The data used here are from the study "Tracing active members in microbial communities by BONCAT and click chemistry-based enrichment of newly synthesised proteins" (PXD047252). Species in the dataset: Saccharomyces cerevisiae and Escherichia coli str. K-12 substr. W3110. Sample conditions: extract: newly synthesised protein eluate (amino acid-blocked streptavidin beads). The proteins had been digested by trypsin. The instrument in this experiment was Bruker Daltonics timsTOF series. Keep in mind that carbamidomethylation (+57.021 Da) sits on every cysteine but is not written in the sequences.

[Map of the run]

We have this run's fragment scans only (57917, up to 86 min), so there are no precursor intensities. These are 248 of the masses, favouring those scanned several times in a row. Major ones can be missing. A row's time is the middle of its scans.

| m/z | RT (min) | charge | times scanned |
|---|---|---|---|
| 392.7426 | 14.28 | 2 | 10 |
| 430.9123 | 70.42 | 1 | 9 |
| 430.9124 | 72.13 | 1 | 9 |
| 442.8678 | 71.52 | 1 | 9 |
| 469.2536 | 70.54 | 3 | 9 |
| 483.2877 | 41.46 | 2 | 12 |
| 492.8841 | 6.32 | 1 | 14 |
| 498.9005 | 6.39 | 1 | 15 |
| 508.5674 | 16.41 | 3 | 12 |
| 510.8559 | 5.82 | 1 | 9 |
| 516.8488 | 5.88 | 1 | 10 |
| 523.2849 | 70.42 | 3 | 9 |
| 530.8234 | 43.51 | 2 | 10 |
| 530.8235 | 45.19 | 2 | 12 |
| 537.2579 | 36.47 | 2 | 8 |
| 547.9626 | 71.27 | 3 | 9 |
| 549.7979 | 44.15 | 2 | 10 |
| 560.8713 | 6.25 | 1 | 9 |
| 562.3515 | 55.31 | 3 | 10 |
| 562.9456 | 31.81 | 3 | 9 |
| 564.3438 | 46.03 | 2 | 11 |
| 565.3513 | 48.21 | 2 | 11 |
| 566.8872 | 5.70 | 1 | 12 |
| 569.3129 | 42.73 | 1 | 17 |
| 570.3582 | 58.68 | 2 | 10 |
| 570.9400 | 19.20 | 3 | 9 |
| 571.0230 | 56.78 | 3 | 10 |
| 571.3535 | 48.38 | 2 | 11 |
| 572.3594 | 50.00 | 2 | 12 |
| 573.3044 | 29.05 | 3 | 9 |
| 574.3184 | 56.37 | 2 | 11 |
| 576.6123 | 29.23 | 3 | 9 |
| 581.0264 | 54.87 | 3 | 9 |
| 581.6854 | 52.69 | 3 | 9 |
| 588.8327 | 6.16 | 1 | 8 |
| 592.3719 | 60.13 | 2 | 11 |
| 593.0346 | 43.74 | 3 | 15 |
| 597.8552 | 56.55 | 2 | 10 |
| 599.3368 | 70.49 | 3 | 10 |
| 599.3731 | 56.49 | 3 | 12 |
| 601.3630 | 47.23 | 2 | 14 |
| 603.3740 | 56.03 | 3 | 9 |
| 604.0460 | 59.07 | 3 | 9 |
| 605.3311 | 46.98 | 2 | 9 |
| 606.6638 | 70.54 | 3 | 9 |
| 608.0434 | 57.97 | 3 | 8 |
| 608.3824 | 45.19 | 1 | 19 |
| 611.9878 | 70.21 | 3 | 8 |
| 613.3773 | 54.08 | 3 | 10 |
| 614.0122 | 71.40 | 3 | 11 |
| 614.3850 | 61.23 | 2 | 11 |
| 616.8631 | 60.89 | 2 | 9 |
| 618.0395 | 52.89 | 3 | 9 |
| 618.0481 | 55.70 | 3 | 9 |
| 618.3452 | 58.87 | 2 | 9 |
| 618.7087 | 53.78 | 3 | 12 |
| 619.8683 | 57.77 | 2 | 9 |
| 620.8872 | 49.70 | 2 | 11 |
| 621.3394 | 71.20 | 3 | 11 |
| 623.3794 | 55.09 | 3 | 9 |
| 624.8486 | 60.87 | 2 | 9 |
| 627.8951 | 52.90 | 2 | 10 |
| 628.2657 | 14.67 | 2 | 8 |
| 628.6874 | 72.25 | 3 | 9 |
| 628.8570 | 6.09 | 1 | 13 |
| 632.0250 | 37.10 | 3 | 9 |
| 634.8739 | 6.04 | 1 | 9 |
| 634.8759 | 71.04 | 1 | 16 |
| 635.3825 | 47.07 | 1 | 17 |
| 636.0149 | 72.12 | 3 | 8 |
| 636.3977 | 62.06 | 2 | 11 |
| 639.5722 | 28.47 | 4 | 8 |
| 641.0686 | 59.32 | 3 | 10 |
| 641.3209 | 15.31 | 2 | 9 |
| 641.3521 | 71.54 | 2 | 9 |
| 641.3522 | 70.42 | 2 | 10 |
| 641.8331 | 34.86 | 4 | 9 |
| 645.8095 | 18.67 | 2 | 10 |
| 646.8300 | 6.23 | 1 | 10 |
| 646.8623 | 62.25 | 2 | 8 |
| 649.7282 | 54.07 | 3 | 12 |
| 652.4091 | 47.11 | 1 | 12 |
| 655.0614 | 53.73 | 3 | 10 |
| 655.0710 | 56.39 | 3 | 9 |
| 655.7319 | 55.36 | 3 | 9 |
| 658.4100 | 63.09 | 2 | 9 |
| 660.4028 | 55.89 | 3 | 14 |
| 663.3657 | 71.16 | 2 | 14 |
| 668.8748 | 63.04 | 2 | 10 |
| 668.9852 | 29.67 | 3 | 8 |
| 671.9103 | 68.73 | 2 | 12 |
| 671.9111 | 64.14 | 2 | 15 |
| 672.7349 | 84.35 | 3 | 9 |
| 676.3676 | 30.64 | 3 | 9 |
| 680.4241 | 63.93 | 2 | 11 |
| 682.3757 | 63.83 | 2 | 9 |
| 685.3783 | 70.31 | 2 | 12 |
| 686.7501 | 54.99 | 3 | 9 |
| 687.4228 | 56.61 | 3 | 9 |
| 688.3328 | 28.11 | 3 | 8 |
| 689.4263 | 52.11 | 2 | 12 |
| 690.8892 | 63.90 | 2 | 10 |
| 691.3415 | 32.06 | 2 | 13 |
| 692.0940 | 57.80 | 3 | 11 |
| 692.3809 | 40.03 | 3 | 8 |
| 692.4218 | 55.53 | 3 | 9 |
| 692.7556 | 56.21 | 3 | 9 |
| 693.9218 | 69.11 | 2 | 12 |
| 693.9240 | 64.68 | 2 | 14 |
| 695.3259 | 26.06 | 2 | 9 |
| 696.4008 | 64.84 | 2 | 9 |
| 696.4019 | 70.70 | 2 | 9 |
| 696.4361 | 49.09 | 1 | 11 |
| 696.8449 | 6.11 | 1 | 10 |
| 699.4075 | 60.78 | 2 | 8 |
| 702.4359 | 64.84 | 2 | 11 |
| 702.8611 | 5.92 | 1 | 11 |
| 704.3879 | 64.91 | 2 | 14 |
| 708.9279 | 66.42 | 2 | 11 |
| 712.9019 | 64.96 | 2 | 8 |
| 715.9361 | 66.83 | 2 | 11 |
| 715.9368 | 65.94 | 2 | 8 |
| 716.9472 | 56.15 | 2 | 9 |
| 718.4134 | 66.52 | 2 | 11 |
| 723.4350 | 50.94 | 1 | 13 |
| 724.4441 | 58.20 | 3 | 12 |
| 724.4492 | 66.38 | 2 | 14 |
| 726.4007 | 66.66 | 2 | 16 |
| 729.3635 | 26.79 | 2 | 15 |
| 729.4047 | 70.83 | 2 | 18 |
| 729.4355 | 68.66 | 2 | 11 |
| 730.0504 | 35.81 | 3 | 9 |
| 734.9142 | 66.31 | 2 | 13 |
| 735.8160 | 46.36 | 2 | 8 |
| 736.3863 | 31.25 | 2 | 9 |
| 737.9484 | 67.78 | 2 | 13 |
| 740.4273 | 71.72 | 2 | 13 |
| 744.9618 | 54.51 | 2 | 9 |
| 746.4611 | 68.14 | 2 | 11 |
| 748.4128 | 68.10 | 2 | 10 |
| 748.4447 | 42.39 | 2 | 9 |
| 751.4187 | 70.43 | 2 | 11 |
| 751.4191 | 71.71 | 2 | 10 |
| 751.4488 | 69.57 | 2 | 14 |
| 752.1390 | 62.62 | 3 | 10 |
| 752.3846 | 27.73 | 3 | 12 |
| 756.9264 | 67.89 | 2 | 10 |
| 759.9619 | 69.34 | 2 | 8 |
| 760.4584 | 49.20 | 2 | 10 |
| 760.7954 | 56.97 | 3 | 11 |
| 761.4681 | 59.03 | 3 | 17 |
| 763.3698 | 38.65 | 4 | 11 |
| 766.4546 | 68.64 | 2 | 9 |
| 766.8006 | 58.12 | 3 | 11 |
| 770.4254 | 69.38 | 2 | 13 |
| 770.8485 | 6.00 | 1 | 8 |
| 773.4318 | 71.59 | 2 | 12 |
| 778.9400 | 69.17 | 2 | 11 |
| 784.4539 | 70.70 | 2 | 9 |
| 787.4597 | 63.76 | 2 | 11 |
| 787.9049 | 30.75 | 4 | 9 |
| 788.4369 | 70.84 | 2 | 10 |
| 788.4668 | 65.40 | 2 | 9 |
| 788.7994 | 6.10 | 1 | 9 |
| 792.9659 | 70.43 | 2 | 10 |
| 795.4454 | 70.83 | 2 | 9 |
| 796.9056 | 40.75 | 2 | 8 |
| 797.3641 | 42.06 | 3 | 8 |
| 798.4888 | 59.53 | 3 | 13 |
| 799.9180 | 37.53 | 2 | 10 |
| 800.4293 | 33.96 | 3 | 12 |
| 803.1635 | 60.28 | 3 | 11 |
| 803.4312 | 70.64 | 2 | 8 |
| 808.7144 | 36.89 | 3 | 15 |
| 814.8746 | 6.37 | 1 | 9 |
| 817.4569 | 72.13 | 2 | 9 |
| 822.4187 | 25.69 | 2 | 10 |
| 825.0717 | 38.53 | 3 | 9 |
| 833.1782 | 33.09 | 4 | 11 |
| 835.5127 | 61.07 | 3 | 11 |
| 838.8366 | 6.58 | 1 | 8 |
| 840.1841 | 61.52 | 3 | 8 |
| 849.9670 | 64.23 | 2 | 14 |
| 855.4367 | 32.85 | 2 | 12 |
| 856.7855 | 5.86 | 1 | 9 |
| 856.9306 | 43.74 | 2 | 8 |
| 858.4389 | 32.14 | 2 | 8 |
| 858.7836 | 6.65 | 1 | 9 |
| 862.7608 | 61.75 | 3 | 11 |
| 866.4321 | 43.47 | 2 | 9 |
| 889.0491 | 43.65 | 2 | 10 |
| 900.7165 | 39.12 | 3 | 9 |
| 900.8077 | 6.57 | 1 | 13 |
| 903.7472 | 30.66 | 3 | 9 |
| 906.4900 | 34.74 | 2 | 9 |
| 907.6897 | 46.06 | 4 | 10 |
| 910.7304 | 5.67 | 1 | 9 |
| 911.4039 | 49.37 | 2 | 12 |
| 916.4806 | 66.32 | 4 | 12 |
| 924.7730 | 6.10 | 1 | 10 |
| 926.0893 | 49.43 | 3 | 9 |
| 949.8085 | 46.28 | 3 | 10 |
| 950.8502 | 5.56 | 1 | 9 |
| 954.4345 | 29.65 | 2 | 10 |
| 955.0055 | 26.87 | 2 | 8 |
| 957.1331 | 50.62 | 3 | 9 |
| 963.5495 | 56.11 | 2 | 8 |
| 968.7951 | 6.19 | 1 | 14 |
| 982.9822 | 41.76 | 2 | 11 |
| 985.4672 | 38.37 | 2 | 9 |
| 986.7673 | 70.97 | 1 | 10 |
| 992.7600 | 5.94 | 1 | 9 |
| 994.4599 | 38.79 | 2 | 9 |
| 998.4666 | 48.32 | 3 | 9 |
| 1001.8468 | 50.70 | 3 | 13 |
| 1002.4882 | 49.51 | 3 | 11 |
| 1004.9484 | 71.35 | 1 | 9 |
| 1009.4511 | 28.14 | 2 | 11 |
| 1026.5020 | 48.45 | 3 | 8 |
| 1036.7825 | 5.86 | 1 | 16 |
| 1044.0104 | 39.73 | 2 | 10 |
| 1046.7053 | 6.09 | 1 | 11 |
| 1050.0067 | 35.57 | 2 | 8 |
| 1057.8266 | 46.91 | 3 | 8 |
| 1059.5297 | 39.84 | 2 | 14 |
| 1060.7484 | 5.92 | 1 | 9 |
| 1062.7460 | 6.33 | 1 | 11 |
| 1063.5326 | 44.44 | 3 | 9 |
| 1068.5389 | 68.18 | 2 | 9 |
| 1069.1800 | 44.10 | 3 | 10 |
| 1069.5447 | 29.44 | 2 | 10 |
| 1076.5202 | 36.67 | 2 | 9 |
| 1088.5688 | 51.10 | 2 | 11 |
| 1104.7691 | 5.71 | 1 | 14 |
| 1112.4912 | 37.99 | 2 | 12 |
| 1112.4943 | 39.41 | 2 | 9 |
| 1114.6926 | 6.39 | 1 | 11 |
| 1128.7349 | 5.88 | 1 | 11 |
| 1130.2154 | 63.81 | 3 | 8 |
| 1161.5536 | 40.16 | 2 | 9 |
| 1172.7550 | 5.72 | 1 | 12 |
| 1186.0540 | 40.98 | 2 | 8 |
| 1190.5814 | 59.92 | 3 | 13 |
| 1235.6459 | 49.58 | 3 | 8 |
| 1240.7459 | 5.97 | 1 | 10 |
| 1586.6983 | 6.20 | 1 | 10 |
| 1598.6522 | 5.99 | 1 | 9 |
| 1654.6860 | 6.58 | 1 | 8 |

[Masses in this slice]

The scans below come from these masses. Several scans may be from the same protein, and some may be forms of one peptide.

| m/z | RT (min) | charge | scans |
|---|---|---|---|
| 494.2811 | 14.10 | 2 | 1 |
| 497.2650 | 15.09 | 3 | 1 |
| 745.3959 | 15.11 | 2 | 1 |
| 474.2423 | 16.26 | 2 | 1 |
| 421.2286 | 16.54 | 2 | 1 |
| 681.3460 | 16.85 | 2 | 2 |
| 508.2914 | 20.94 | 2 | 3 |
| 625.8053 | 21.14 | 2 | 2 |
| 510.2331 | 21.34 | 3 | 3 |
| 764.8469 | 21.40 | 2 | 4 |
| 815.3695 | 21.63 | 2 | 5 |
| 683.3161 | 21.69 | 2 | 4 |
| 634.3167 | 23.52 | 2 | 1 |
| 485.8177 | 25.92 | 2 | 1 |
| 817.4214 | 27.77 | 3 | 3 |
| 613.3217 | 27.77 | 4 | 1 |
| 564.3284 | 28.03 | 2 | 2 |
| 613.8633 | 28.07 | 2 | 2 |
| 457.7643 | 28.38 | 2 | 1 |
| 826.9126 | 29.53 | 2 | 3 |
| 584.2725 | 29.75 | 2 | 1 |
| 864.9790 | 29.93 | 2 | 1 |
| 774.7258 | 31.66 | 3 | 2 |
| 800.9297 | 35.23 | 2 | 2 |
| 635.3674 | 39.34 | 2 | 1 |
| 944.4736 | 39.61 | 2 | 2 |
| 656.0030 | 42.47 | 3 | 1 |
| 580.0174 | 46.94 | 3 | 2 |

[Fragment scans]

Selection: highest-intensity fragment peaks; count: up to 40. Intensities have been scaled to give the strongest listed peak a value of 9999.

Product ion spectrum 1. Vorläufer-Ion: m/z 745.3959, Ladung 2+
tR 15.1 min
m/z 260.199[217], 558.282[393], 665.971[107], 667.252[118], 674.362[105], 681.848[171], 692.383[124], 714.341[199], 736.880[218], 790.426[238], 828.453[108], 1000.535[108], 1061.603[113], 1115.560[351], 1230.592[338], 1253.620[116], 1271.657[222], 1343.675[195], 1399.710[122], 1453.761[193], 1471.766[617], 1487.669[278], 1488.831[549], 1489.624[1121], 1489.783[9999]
Shortlist:
- KGNEGTIKTADDLK (prob. 0.90)
From: L-cystine-binding protein TcyJ (tcyJ, P0AEM9)
Peak labels:
y2	260.199
b11^2+	558.282
p-NH3^2+	736.880
y7	790.426
b8	828.453
b10	1000.535
b11	1115.560
b12	1230.592
b13	1343.675
p	1489.783

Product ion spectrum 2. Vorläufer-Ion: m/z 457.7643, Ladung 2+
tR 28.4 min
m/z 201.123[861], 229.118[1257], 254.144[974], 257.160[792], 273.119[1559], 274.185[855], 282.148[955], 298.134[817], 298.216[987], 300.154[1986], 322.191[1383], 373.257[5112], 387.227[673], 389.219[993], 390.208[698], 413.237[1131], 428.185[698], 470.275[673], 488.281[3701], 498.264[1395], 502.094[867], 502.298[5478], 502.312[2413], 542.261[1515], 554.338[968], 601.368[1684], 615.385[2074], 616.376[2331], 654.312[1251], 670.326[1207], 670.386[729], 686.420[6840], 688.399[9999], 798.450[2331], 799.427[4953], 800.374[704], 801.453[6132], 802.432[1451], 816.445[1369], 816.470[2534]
Shortlist:
- IDAILVDR (prob. 0.90)
From: L-cystine-binding protein TcyJ (tcyJ, P0AEM9)
Peak labels:
a2	201.123
b2	229.118
y2-NH3	273.119
b3-H2O	282.148
b3	300.154
y3	389.219
b4	413.237
y4	502.298
y5	615.385
y6	686.420
y7	801.453

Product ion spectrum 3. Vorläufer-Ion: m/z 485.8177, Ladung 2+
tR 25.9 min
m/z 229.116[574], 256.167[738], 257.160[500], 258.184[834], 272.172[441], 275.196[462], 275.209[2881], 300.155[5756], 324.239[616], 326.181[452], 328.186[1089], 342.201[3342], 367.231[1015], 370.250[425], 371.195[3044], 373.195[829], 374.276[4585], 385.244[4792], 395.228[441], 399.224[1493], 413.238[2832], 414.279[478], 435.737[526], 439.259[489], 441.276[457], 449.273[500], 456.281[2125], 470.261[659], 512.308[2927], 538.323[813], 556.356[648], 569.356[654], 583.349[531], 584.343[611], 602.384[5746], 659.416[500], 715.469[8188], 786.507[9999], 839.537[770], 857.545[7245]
Shortlist:
- LAALDLVKK (prob. 0.99)
From: L-cystine-binding protein TcyJ (tcyJ, P0AEM9)
Peak labels:
int LD	229.116
b3	256.167
y2-NH3	258.184
y2	275.209
int ALD	300.155
int DLV	328.186
int LDL	342.201
y3	374.276
y7-NH3^2+	385.244
int ALDL	413.238
int DLVK	456.281
y5	602.384
y6	715.469
y7	786.507
y8-H2O	839.537
y8	857.545

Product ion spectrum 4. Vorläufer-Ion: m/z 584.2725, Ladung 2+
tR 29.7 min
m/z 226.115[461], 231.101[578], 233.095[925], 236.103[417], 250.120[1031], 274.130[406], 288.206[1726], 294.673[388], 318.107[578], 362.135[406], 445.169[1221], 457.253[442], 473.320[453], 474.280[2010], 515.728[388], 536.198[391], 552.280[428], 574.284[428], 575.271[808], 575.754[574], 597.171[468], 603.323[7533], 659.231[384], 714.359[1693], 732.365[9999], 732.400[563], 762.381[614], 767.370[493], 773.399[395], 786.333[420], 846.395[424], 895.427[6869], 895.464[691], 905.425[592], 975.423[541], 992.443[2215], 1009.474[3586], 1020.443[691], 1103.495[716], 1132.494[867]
Shortlist:
- GTNYEEWLR (prob. 0.99)
From: L-cystine-binding protein TcyJ (tcyJ, P0AEM9)
Peak labels:
y2	288.206
int EEW	445.169
y3-NH3	457.253
y3	474.280
int NYEE	536.198
p-H2O^2+	575.271
p-NH3^2+	575.754
y4	603.323
y5-H2O	714.359
y5	732.365
y6	895.427
b8-H2O	975.423
y7-NH3	992.443
y7	1009.474

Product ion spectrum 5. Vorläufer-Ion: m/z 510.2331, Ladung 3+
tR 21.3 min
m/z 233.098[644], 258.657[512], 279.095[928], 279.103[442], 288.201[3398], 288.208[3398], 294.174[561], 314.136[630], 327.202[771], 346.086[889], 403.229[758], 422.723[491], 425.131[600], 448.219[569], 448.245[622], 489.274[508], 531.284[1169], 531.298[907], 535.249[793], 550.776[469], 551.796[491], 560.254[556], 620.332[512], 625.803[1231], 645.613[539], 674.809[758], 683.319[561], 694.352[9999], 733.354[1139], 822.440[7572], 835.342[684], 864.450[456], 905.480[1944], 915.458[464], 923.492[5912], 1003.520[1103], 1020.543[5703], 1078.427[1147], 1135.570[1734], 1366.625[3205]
Shortlist:
- YDDDPTKYQDLR (prob. 0.99)
From: L-cystine-binding protein TcyJ (tcyJ, P0AEM9)
Peak labels:
b2	279.095
y2	288.201
int DPT	314.136
int PTK	327.202
int DDD	346.086
y3	403.229
y4	531.284
int KYQD	535.249
y10^2+	625.803
y11-NH3^2+	674.809
y11^2+	683.319
y5	694.352
int PTKYQD	733.354
y6	822.440
b7	835.342
y7-H2O	905.480
y7	923.492
y8-NH3	1003.520
y8	1020.543
y9	1135.570

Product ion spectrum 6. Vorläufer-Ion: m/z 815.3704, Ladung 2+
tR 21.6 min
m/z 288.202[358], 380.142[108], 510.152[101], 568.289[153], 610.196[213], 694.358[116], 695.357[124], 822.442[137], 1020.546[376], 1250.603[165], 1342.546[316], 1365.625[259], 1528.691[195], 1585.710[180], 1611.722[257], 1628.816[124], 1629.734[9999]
Against scan 5, the neutral mass is about 101.05 Da heavier. Shared peaks include that scan's y2, y5, y6 and y8. Moved by the same mass: scan 5's b2 to 380.142 (b3 here).
Shortlist:
- TYDDDPTKYQDLR (prob. 0.99)
From: L-cystine-binding protein TcyJ (tcyJ, P0AEM9)
Peak labels:
y2	288.202
b3	380.142
y9^2+	568.289
b5	610.196
y5	694.358
y6	822.442
y8	1020.546
y10	1250.603
b11	1342.546
y11	1365.625
y12	1528.691
p	1629.734

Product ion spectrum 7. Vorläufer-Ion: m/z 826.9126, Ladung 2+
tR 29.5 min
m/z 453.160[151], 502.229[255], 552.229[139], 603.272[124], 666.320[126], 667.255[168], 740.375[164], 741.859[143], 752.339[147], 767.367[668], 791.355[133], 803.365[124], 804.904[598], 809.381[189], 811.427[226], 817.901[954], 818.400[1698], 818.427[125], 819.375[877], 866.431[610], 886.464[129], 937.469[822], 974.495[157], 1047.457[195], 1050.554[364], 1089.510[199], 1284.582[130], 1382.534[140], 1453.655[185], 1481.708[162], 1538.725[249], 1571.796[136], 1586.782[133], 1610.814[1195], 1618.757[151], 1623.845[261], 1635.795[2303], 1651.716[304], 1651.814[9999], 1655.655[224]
Shortlist:
- K(carb)TNDTLAVTGEAFSR (prob. 0.70)
- (carb)-KTNDTLAVTGEAFSR (prob. 0.15)
The peaks do not settle the modification site.
From: L-cystine-binding protein TcyJ (tcyJ, P0AEM9)
Peak labels for the leading candidate:
b4	502.229
b5	603.272
y6	666.320
y7	767.367
p-H2O^2+	817.901
p-NH3^2+	818.400
y8	866.431
b8	886.464
y9	937.469
y10	1050.554
y14	1481.708

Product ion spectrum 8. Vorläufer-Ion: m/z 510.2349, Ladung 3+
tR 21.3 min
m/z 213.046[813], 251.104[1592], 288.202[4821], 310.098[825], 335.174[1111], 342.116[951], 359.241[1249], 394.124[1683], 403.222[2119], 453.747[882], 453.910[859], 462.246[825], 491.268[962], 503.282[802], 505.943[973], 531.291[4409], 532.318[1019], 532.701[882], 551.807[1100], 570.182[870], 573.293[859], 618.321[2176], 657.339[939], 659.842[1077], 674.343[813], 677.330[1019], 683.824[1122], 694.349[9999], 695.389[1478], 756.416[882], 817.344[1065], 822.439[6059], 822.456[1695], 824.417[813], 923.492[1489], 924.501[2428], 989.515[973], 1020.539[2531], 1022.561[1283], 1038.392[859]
The same precursor as scan 5 and at about the same time. Recurring here: scan 5's y2, y3, y4, y5, y6, y7 and y8.
Shortlist:
- YDDDPTKYQDLR (prob. 0.99)
From: L-cystine-binding protein TcyJ (tcyJ, P0AEM9)
Peak labels:
a2	251.104
y2	288.202
b3	394.124
y3	403.222
y7^2+	462.246
y4	531.291
int PTKYQ	618.321
y5-NH3	677.330
y5	694.349
b7-H2O	817.344
y6	822.439
y7	923.492
y8	1020.539

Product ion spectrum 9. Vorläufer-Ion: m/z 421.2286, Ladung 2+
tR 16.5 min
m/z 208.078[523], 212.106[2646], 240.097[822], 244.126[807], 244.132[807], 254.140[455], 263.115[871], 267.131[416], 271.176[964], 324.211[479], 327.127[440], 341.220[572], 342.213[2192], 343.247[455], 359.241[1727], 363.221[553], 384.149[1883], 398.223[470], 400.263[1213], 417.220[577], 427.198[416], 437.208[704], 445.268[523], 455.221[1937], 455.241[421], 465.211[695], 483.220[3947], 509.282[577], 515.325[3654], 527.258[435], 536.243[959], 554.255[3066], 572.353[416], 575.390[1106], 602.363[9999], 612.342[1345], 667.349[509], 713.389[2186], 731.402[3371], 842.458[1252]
Shortlist:
- QE(-h2o)SGVALR (prob. 0.75)
From: L-cystine-binding protein TcyJ (tcyJ, P0AEM9), if the peptide is right
Peak labels:
a2	212.106
b2	240.097
int SGV	244.126
y2-NH3	271.176
b3	327.127
y3-NH3	342.213
y3	359.241
b4	384.149
a5	455.221
b5-H2O	465.211
b5	483.220
y5	515.325
b6-H2O	536.243
b6	554.255
y6	602.363
b7	667.349
y7	713.389

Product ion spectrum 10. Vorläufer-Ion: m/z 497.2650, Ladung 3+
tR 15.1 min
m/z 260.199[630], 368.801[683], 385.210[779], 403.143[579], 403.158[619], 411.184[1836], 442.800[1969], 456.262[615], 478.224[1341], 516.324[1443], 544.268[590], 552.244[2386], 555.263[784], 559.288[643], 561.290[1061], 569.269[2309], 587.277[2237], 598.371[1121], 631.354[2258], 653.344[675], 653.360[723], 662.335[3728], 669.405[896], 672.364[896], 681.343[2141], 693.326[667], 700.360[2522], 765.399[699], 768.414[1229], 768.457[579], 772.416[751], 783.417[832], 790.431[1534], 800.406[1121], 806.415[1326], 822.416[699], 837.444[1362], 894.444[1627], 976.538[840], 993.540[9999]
Shortlist:
- KGNEGTIKTADDLK (prob. 0.90)
From: L-cystine-binding protein TcyJ (tcyJ, P0AEM9)
Peak labels:
y2	260.199
int TADD	403.143
y5-NH3	544.268
a6	559.288
y5	561.290
b6-H2O	569.269
b6	587.277
y6	662.335
a7	672.364
y13^2+	681.343
b7	700.360
y7-H2O	772.416
y7	790.431

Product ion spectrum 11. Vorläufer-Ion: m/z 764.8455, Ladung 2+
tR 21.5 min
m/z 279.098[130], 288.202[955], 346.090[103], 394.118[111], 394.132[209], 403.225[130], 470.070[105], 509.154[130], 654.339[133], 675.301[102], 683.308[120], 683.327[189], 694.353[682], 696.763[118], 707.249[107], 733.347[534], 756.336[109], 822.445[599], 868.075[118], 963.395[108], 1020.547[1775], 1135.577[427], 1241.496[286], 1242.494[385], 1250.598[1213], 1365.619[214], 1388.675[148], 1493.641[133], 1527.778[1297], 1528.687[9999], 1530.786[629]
The same neutral mass as scan 5, in a different charge state and at about the same time. Recurring here: that scan's b2, y2, y3, y5, y6, y8, y9 and y11^2+.
Shortlist:
- YDDDPTKYQDLR (prob. 0.99)
From: L-cystine-binding protein TcyJ (tcyJ, P0AEM9)
Peak labels:
b2	279.098
y2	288.202
int DDD	346.090
b3	394.118
y3	403.225
b4	509.154
y11^2+	683.327
y5	694.353
b6	707.249
int PTKYQD	733.347
p-NH3^2+	756.336
y6	822.445
y8	1020.547
y9	1135.577
b10	1241.496
b10 13C	1242.494
y10	1250.598
y11	1365.619
p	1528.687

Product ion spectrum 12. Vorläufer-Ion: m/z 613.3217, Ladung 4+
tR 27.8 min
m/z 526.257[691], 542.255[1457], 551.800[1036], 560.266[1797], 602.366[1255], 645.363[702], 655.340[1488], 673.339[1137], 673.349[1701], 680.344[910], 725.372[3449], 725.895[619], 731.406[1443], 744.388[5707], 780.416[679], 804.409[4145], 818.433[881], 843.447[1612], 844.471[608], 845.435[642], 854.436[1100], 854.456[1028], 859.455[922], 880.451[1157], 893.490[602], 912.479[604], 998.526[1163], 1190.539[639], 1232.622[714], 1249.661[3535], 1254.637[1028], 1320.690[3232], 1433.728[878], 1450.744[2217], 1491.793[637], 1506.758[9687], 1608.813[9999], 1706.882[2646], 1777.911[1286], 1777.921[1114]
Shortlist:
- KTNDTLAVTGEAFSRQESGVALR (prob. 0.99)
From: L-cystine-binding protein TcyJ (tcyJ, P0AEM9)
Peak labels:
b5-H2O	542.255
y10^2+	551.800
b5	560.266
y6	602.366
b6-H2O	655.340
b6	673.349
y13^2+	725.372
y7	731.406
b7	744.388
y15^2+	804.409
b8	843.447
y16-NH3^2+	845.435
y8	859.455
y17-H2O^2+	880.451
y9-NH3	998.526
y11-NH3	1232.622
y11	1249.661
y12	1320.690
y14	1506.758
y16	1706.882
y17	1777.921

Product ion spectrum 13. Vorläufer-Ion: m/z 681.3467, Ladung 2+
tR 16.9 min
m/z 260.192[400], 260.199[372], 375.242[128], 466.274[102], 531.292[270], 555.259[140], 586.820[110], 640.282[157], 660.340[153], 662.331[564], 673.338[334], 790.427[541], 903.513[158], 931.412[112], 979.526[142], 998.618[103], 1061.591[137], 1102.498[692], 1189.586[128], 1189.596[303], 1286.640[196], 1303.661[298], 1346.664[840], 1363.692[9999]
Relative to scan 10, the neutral mass is about 128.09 Da lighter. The peaks in common include that scan's y2, y6 and y7.
Shortlist:
- GNEGTIKTADDLK (prob. 0.90)
From: L-cystine-binding protein TcyJ (tcyJ, P0AEM9)
Peak labels:
y2	260.199
y10^2+	531.292
y11-H2O^2+	586.820
y6	662.331
y7	790.427
y8	903.513
y10	1061.591
b11	1102.498
y12-H2O	1286.640

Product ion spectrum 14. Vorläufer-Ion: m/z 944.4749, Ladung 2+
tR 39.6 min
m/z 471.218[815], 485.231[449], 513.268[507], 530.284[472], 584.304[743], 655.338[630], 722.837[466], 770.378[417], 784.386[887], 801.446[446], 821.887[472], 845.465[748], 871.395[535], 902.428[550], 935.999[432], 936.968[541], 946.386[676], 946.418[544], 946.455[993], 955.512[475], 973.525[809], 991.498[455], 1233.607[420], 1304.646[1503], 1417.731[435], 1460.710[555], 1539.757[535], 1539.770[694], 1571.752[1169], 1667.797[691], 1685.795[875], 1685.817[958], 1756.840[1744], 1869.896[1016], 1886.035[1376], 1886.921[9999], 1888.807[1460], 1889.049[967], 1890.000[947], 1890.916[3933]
Shortlist:
- AVNDAIAEMQKDGTLQAL (prob. 0.99)
From: L-cystine-binding protein TcyJ (tcyJ, P0AEM9)
Peak labels:
b5	471.218
b6	584.304
b7	655.338
b14^2+	722.837
b15-H2O^2+	770.378
b8	784.386
y8	845.465
y9-H2O	955.512
y9	973.525
y11	1233.607
y12	1304.646
y13	1417.731
b16-H2O	1667.797
b16	1685.817
b17	1756.840

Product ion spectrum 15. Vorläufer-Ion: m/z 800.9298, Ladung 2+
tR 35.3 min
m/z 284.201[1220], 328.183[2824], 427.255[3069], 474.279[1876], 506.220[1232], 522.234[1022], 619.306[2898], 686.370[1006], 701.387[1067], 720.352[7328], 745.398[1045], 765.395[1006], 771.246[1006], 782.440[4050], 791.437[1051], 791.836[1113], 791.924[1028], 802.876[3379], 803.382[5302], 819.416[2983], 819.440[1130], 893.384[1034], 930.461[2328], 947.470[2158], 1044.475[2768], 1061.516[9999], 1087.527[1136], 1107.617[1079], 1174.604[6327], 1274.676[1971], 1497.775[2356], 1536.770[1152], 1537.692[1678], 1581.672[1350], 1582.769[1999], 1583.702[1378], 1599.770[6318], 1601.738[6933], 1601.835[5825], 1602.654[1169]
Shortlist:
- IDVVINQVTISDER (prob. 0.99)
From: L-cystine-binding protein TcyJ (tcyJ, P0AEM9)
Peak labels:
b3	328.183
b4	427.255
y4	506.220
y5	619.306
y6	720.352
b7	782.440
p-H2O^2+	791.924
y7	819.416
y8-NH3	930.461
y8	947.470
y9-NH3	1044.475
y9	1061.516
y10	1174.604

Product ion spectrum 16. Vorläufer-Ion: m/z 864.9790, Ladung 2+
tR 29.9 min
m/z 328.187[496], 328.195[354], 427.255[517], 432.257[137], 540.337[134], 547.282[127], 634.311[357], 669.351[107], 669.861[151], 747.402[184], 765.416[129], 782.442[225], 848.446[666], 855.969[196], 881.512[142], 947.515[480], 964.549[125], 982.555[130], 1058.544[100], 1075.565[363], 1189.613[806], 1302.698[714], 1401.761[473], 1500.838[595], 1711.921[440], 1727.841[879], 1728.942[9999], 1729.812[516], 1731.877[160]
Relative to scan 15, the neutral mass is about 128.10 Da heavier. Recurring here: scan 15's b3, b4 and b7. Shifted by that mass: scan 15's y4 to 634.311 (y5 here), y5 to 747.402 (y6 here), y6 to 848.446 (y7 here), y7 to 947.515 (y8 here), y8 to 1075.565 (y9 here).
Shortlist:
- IDVVINQVTISDERK (prob. 0.99)
From: L-cystine-binding protein TcyJ (tcyJ, P0AEM9)
Peak labels:
b3	328.187
b4	427.255
y3	432.257
b5	540.337
y4	547.282
y5	634.311
y6	747.402
b7-NH3	765.416
b7	782.442
y7	848.446
p-H2O^2+	855.969
b8	881.512
y8	947.515
b9-H2O	964.549
b9	982.555
y9-NH3	1058.544
y9	1075.565
y10	1189.613
y11	1302.698
y12	1401.761
y13	1500.838
p	1728.942

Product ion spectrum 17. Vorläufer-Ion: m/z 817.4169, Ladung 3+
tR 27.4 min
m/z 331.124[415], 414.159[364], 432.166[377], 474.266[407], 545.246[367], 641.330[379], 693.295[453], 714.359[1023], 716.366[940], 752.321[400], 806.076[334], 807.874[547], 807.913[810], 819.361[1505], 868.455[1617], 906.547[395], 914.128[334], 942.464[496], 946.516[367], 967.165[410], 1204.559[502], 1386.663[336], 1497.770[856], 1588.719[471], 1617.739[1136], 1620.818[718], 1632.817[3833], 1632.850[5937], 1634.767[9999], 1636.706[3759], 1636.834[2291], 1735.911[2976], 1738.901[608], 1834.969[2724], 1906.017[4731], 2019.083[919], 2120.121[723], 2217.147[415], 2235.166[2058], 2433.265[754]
Shortlist:
- TNDTLAVTGEAFSRQESGVALRK (prob. 0.90)
From: L-cystine-binding protein TcyJ (tcyJ, P0AEM9)
Peak labels:
b3	331.124
b4-H2O	414.159
b4	432.166
b5	545.246
y16^2+	868.455
y16	1735.911
y17	1834.969
y18	1906.017
y19	2019.083
y20	2120.121
y21-H2O	2217.147
y21	2235.166

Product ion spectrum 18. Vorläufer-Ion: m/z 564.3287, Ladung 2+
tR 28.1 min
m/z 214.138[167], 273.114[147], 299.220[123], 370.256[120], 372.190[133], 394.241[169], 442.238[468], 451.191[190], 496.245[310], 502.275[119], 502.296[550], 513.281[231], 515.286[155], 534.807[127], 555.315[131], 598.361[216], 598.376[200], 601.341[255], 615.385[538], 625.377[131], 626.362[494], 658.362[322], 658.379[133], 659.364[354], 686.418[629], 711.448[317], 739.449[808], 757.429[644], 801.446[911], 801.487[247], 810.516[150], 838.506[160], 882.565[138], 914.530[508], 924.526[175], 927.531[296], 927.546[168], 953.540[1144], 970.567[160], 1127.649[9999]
Relative to scan 2, the neutral mass is about 213.13 Da heavier. Recurring here: that scan's y4, y5, y6 and y7. Moved by the same mass: that scan's b2 to 442.238 (b4 here), b3 to 513.281 (b5 here), b4 to 626.362 (b6 here).
Shortlist:
- GRIDAILVDR (prob. 0.99)
From: L-cystine-binding protein TcyJ (tcyJ, P0AEM9)
Peak labels:
y2-NH3	273.114
a3	299.220
y3-NH3	372.190
b4	442.238
b5-NH3	496.245
y4	502.296
b5	513.281
p-H2O^2+	555.315
y5-NH3	598.361
y5	615.385
b6	626.362
y6	686.418
a7	711.448
b7	739.449
y7	801.446
a8	810.516
b8	838.506
y8	914.530
b9	953.540
p	1127.649

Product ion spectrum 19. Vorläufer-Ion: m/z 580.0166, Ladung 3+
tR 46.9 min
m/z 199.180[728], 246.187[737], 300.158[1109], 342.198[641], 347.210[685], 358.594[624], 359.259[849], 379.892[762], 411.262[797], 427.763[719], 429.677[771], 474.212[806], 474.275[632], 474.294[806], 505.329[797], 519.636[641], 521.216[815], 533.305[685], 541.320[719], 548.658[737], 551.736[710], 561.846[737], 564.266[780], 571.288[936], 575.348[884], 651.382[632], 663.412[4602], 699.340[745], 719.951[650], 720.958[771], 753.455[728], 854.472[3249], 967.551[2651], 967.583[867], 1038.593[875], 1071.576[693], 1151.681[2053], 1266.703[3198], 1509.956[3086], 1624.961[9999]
Compared with scan 2, the neutral mass is about 823.51 Da heavier. Shared peaks include scan 2's b3. Shifted by that mass: scan 2's y6 to 1509.956 (y14 here), y7 to 1624.961 (y15 here).
Shortlist:
- IDAILVDRLAALDLVK (prob. 0.90)
From: L-cystine-binding protein TcyJ (tcyJ, P0AEM9)
Peak labels:
b3	300.158
y3	359.259
y4	474.294
y12^2+	663.412
y13^2+	719.951
b11	1151.681
y14	1509.956
y15	1624.961

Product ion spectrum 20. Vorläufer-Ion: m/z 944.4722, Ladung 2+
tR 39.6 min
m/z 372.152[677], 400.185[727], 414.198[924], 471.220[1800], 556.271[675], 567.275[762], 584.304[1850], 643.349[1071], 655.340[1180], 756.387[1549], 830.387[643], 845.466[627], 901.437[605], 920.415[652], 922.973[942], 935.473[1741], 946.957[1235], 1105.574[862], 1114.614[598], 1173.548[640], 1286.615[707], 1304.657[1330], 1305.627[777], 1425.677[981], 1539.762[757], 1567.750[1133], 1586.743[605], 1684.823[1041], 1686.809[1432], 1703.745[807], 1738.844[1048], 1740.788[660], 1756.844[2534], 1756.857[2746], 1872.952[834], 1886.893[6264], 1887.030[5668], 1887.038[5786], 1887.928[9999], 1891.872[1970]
Same precursor as scan 14 and at about the same time. The peaks in common include that scan's b5, b6, b7, b17, y8 and y12.
Shortlist:
- AVNDAIAEMQKDGTLQAL (prob. 0.90)
From: L-cystine-binding protein TcyJ (tcyJ, P0AEM9)
Peak labels:
b4	400.185
int NDAI	414.198
b5	471.220
b6-NH3	567.275
b6	584.304
b7	655.340
y8	845.466
p-H2O^2+	935.473
b12	1286.615
y12	1304.657
b15-H2O	1539.762
b17-H2O	1738.844
b17	1756.857

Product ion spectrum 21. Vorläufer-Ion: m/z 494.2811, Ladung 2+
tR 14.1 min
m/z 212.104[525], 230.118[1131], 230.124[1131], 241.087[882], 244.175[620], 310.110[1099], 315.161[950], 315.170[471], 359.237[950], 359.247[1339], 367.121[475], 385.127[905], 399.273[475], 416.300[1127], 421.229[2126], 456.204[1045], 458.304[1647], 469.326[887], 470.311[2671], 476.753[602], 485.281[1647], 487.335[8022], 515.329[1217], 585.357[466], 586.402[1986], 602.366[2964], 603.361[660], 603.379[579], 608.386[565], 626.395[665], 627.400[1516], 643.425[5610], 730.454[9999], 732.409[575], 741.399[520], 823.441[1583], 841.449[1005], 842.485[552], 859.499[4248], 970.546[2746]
Shortlist:
- QESGVALRK (prob. 0.99)
From: L-cystine-binding protein TcyJ (tcyJ, P0AEM9)
Peak labels:
y4^2+	244.175
y3-NH3	399.273
y3	416.300
b8^2+	421.229
y4-H2O	469.326
y4-NH3	470.311
p-H2O^2+	485.281
y4	487.335
y5	586.402
y6-NH3	626.395
y6	643.425
y7	730.454
b8-H2O	823.441
b8	841.449
y8	859.499

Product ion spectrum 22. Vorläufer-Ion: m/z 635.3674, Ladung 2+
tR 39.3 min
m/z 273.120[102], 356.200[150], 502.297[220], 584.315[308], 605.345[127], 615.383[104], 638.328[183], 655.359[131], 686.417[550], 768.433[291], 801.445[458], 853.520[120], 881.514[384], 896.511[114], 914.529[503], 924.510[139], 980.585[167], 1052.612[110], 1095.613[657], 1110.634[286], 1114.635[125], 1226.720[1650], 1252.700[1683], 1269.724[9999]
Relative to scan 18, this peptide measures about 142.08 Da heavier. Recurring here: scan 18's y4, y5, y6, y7 and y8. Moved by the same mass: that scan's b4 to 584.315 (b5 here), b6 to 768.433 (b7 here), b7 to 881.514 (b8 here), b8 to 980.585 (b9 here), b9 to 1095.613 (b10 here).
Shortlist:
- (carb)-VGRIDAILVDR (prob. 0.85)
From: L-cystine-binding protein TcyJ (tcyJ, P0AEM9)
Peak labels:
y2-NH3	273.120
b3	356.200
y4	502.297
b5	584.315
y5	615.383
b6-NH3	638.328
y6	686.417
b7	768.433
y7	801.445
a8	853.520
b8	881.514
y8-H2O	896.511
y8	914.529
b9	980.585
y9-H2O	1052.612
b10	1095.613
y10-NH3	1110.634
p	1269.724

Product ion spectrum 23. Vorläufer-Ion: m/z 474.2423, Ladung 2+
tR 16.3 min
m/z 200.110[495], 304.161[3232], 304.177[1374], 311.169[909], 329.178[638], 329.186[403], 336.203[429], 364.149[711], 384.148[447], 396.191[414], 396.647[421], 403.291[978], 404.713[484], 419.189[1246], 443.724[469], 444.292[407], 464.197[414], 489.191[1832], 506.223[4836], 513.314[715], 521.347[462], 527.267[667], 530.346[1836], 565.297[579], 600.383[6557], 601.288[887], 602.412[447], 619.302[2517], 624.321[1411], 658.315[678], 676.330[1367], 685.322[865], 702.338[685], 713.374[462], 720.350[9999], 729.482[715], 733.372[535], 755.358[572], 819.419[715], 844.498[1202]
Against scan 15, this peptide measures about 653.38 Da lighter. The peaks in common include that scan's y4, y5, y6 and y7.
Shortlist:
- QVTISDER (prob. 0.99)
From: L-cystine-binding protein TcyJ (tcyJ, P0AEM9)
Peak labels:
y2	304.161
b3-H2O	311.169
b3	329.186
y3	419.189
y4-NH3	489.191
y4	506.223
y5-H2O	601.288
y5	619.302
y6-H2O	702.338
y6	720.350
b7-H2O	755.358
y7	819.419

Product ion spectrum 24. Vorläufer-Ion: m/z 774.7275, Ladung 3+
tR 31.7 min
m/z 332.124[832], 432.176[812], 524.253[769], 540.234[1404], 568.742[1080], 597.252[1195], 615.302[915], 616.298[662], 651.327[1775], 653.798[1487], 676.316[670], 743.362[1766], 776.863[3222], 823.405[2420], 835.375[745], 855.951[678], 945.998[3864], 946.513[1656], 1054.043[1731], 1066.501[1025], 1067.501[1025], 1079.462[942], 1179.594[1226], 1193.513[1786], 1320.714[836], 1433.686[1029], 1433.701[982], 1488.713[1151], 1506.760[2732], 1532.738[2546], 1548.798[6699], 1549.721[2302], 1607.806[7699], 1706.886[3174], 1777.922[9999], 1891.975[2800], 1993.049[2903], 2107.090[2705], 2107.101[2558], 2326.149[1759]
Against scan 17, the neutral mass is about 128.07 Da lighter. Recurring here: scan 17's b4. Moved by the same mass: that scan's y17 to 1706.886 (y16 here), y18 to 1777.922 (y17 here), y21 to 2107.090 (y20 here).
Shortlist:
- TNDTLAVTGEAFSRQESGVALR (prob. 0.90)
From: L-cystine-binding protein TcyJ (tcyJ, P0AEM9)
Peak labels:
b4	432.176
b6	616.298
y18^2+	945.998
y20^2+	1054.043
y12	1320.714
y14	1506.760
y15	1607.806
y16	1706.886
y17	1777.922
y20	2107.090

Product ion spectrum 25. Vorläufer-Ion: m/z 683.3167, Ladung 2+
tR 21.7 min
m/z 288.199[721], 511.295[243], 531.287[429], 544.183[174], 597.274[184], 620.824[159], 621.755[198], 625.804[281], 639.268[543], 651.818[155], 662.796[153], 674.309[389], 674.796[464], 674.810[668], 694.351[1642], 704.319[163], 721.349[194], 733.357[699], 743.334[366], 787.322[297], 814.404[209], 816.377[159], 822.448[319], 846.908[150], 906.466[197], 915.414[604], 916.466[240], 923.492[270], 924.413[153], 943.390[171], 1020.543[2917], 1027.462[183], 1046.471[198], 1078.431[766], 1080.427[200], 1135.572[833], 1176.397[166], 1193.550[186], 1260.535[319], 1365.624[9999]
Against scan 11, the neutral mass is about 163.06 Da lighter. Recurring here: that scan's y2, y5, y6, y8 and y9. Moved by the same mass: that scan's b6 to 544.183 (b5 here), b10 to 1078.431 (b9 here).
Shortlist:
- DDDPTKYQDLR (prob. 0.99)
From: L-cystine-binding protein TcyJ (tcyJ, P0AEM9)
Peak labels:
y2	288.199
y4	531.287
b5	544.183
y10^2+	625.804
p-H2O^2+	674.309
p-NH3^2+	674.810
y5	694.351
y6	822.448
y7-NH3	906.466
y7	923.492
y8	1020.543
b9	1078.431
y9	1135.572
p	1365.624

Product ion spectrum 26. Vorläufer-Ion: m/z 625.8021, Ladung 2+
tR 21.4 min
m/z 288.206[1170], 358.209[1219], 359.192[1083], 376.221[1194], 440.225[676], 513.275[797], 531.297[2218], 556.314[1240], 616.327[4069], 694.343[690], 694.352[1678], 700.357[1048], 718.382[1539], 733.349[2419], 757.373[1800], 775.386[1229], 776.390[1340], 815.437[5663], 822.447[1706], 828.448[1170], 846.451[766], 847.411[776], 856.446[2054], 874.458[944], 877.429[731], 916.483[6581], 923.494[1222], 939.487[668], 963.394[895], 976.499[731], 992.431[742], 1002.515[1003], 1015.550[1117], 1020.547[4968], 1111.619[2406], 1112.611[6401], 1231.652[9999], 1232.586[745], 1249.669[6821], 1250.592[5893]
Against scan 25, the neutral mass is about 115.03 Da lighter. Shared peaks include scan 25's y2, y5, y6, y7 and y8.
Shortlist:
- DDPTKYQDLR (prob. 0.99)
From: L-cystine-binding protein TcyJ (tcyJ, P0AEM9)
Peak labels:
y2	288.206
y4-H2O	513.275
y5	694.352
y6	822.447
y7	923.494
y8	1020.547

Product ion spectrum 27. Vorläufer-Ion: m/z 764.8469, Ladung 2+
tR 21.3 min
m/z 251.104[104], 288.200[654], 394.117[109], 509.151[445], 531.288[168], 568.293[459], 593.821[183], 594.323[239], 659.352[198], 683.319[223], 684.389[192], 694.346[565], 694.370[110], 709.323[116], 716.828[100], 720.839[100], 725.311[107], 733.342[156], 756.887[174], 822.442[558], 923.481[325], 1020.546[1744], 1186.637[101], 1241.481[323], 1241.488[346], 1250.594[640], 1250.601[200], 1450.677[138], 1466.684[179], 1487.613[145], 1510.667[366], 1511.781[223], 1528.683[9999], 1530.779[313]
Same neutral mass as scan 5, at another charge and at about the same time. The peaks in common include scan 5's y2, y4, y5, y6, y7, y8 and y11^2+.
Shortlist:
- YDDDPTKYQDLR (prob. 0.99)
From: L-cystine-binding protein TcyJ (tcyJ, P0AEM9)
Peak labels:
a2	251.104
y2	288.200
b3	394.117
b4	509.151
y4	531.288
y9^2+	568.293
y11^2+	683.319
y5	694.346
y6	822.442
y7	923.481
y8	1020.546
b10	1241.488
y10	1250.601
p	1528.683

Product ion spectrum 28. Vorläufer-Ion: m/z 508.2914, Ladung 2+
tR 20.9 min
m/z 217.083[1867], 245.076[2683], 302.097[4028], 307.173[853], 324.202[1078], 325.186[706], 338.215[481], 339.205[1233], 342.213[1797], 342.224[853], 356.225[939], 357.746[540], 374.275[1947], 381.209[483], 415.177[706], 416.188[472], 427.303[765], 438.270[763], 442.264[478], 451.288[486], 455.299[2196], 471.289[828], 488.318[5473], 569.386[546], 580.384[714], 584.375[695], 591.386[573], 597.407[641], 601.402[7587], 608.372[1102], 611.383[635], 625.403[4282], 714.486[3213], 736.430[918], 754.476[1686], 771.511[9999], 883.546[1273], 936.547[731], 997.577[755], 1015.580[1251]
Shortlist:
- DEGLLNKVK (prob. 0.99)
From: L-cystine-binding protein TcyJ (tcyJ, P0AEM9)
Peak labels:
a2	217.083
b2	245.076
b3	302.097
int NKV	342.213
int LNK	356.225
y6^2+	357.746
y3	374.275
b4	415.177
y8-NH3^2+	442.264
int LNKV	455.299
y4-NH3	471.289
y4	488.318
y5-NH3	584.375
y5	601.402
y6	714.486
y7-NH3	754.476
y7	771.511
p	1015.580

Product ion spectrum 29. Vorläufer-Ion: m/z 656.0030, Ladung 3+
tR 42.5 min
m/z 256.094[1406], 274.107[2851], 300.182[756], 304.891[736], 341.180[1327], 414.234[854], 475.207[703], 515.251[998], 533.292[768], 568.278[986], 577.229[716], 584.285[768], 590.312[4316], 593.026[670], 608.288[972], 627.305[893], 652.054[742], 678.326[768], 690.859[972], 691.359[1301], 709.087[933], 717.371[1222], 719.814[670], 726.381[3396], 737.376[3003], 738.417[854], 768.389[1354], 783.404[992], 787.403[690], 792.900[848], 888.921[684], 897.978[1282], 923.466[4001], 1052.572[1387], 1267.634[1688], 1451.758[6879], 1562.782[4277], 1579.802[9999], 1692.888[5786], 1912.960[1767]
Shortlist:
- DGTLQALSEKWFGADVTK (prob. 0.99)
From: L-cystine-binding protein TcyJ (tcyJ, P0AEM9)
Peak labels:
b3-H2O	256.094
b3	274.107
int TLQA	414.234
b5	515.251
y5	533.292
b6-H2O	568.278
y6	590.312
y12^2+	690.859
y12^2+ 13C	691.359
b13^2+	717.371
y13^2+	726.381
y7	737.376
b8-H2O	768.389
y8	923.466
y11	1267.634
y13	1451.758
y14-NH3	1562.782
y14	1579.802
y15	1692.888

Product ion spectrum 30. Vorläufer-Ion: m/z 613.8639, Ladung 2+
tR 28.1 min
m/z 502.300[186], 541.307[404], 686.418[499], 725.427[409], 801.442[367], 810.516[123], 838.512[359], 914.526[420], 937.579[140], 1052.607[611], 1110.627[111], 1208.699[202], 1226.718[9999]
Against scan 22, the neutral mass is about 43.01 Da lighter. The peaks in common include that scan's y4, y6, y7 and y8. Moved by the same mass: that scan's b5 to 541.307, b7 to 725.427, b8 to 838.512, b9 to 937.579, b10 to 1052.607.
Shortlist:
- VGRIDAILVDR (prob. 0.99)
From: L-cystine-binding protein TcyJ (tcyJ, P0AEM9)
Peak labels:
y4	502.300
b5	541.307
y6	686.418
b7	725.427
y7	801.442
a8	810.516
b8	838.512
y8	914.526
b9	937.579
b10	1052.607
y10-NH3	1110.627
p	1226.718

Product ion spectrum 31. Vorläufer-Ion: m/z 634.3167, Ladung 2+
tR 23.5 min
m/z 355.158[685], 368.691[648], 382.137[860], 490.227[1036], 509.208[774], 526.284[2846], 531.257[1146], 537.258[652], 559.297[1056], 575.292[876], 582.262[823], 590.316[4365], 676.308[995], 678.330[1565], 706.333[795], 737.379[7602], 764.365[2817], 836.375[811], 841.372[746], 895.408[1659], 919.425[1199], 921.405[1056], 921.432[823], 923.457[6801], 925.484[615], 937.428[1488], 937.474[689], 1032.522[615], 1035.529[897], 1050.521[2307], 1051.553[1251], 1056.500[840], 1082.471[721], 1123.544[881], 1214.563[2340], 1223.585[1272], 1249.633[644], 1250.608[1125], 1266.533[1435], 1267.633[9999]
Compared with scan 29, this peptide measures about 698.37 Da lighter. Recurring here: scan 29's y6, y7 and y8.
Shortlist:
- SEKWFGADVTK (prob. 0.99)
From: L-cystine-binding protein TcyJ (tcyJ, P0AEM9)
Peak labels:
y9^2+	526.284
b4	531.257
y6	590.316
b5	678.330
y7	737.379
b8	921.405
y8	923.457
y9	1051.553
p	1267.633

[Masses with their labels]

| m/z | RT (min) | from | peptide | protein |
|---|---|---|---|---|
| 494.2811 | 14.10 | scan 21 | QESGVALRK | tcyJ |
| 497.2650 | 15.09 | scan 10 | KGNEGTIKTADDLK | tcyJ |
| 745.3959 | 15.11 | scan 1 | KGNEGTIKTADDLK | tcyJ |
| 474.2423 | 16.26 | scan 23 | QVTISDER | tcyJ |
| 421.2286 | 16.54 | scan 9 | QE(-h2o)SGVALR (uncertain) | tcyJ, if the peptide is right |
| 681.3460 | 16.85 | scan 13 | GNEGTIKTADDLK | tcyJ |
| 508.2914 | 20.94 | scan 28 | DEGLLNKVK | tcyJ |
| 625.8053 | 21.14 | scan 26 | DDPTKYQDLR | tcyJ |
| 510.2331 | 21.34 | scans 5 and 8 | YDDDPTKYQDLR | tcyJ |
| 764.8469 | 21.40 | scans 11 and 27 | YDDDPTKYQDLR | tcyJ |
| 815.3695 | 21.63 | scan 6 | TYDDDPTKYQDLR | tcyJ |
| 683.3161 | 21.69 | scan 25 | DDDPTKYQDLR | tcyJ |
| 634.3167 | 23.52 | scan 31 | SEKWFGADVTK | tcyJ |
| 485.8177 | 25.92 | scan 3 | LAALDLVKK | tcyJ |
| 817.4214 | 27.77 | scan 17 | TNDTLAVTGEAFSRQESGVALRK | tcyJ |
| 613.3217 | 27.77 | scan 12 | KTNDTLAVTGEAFSRQESGVALR | tcyJ |
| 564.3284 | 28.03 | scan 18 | GRIDAILVDR | tcyJ |
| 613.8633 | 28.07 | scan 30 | VGRIDAILVDR | tcyJ |
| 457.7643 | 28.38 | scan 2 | IDAILVDR | tcyJ |
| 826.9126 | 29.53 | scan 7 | K(carb)TNDTLAVTGEAFSR (site uncertain) | tcyJ |
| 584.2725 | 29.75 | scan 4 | GTNYEEWLR | tcyJ |
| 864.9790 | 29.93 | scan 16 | IDVVINQVTISDERK | tcyJ |
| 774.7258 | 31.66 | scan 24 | TNDTLAVTGEAFSRQESGVALR | tcyJ |
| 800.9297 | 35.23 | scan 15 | IDVVINQVTISDER | tcyJ |
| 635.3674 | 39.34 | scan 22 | (carb)-VGRIDAILVDR | tcyJ |
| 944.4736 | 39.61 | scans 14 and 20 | AVNDAIAEMQKDGTLQAL | tcyJ |
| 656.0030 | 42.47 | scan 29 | DGTLQALSEKWFGADVTK | tcyJ |
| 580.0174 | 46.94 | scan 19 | IDAILVDRLAALDLVK | tcyJ |

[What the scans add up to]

- Scans 1, 2, 3, 4, 5, 6, 7, 8, 10, 11, 12, 13, 14, 15, 16, 17, 18, 19, 20, 21, 22, 23, 24, 25, 26, 27, 28, 29, 30 and 31: 24 peptides of L-cystine-binding protein TcyJ (tcyJ, P0AEM9). These scans cover residues 30-38, 101-115, 135-148, 157-165, 175-230 and 238-266 of its 266 residues. Scan 9 may belong here too.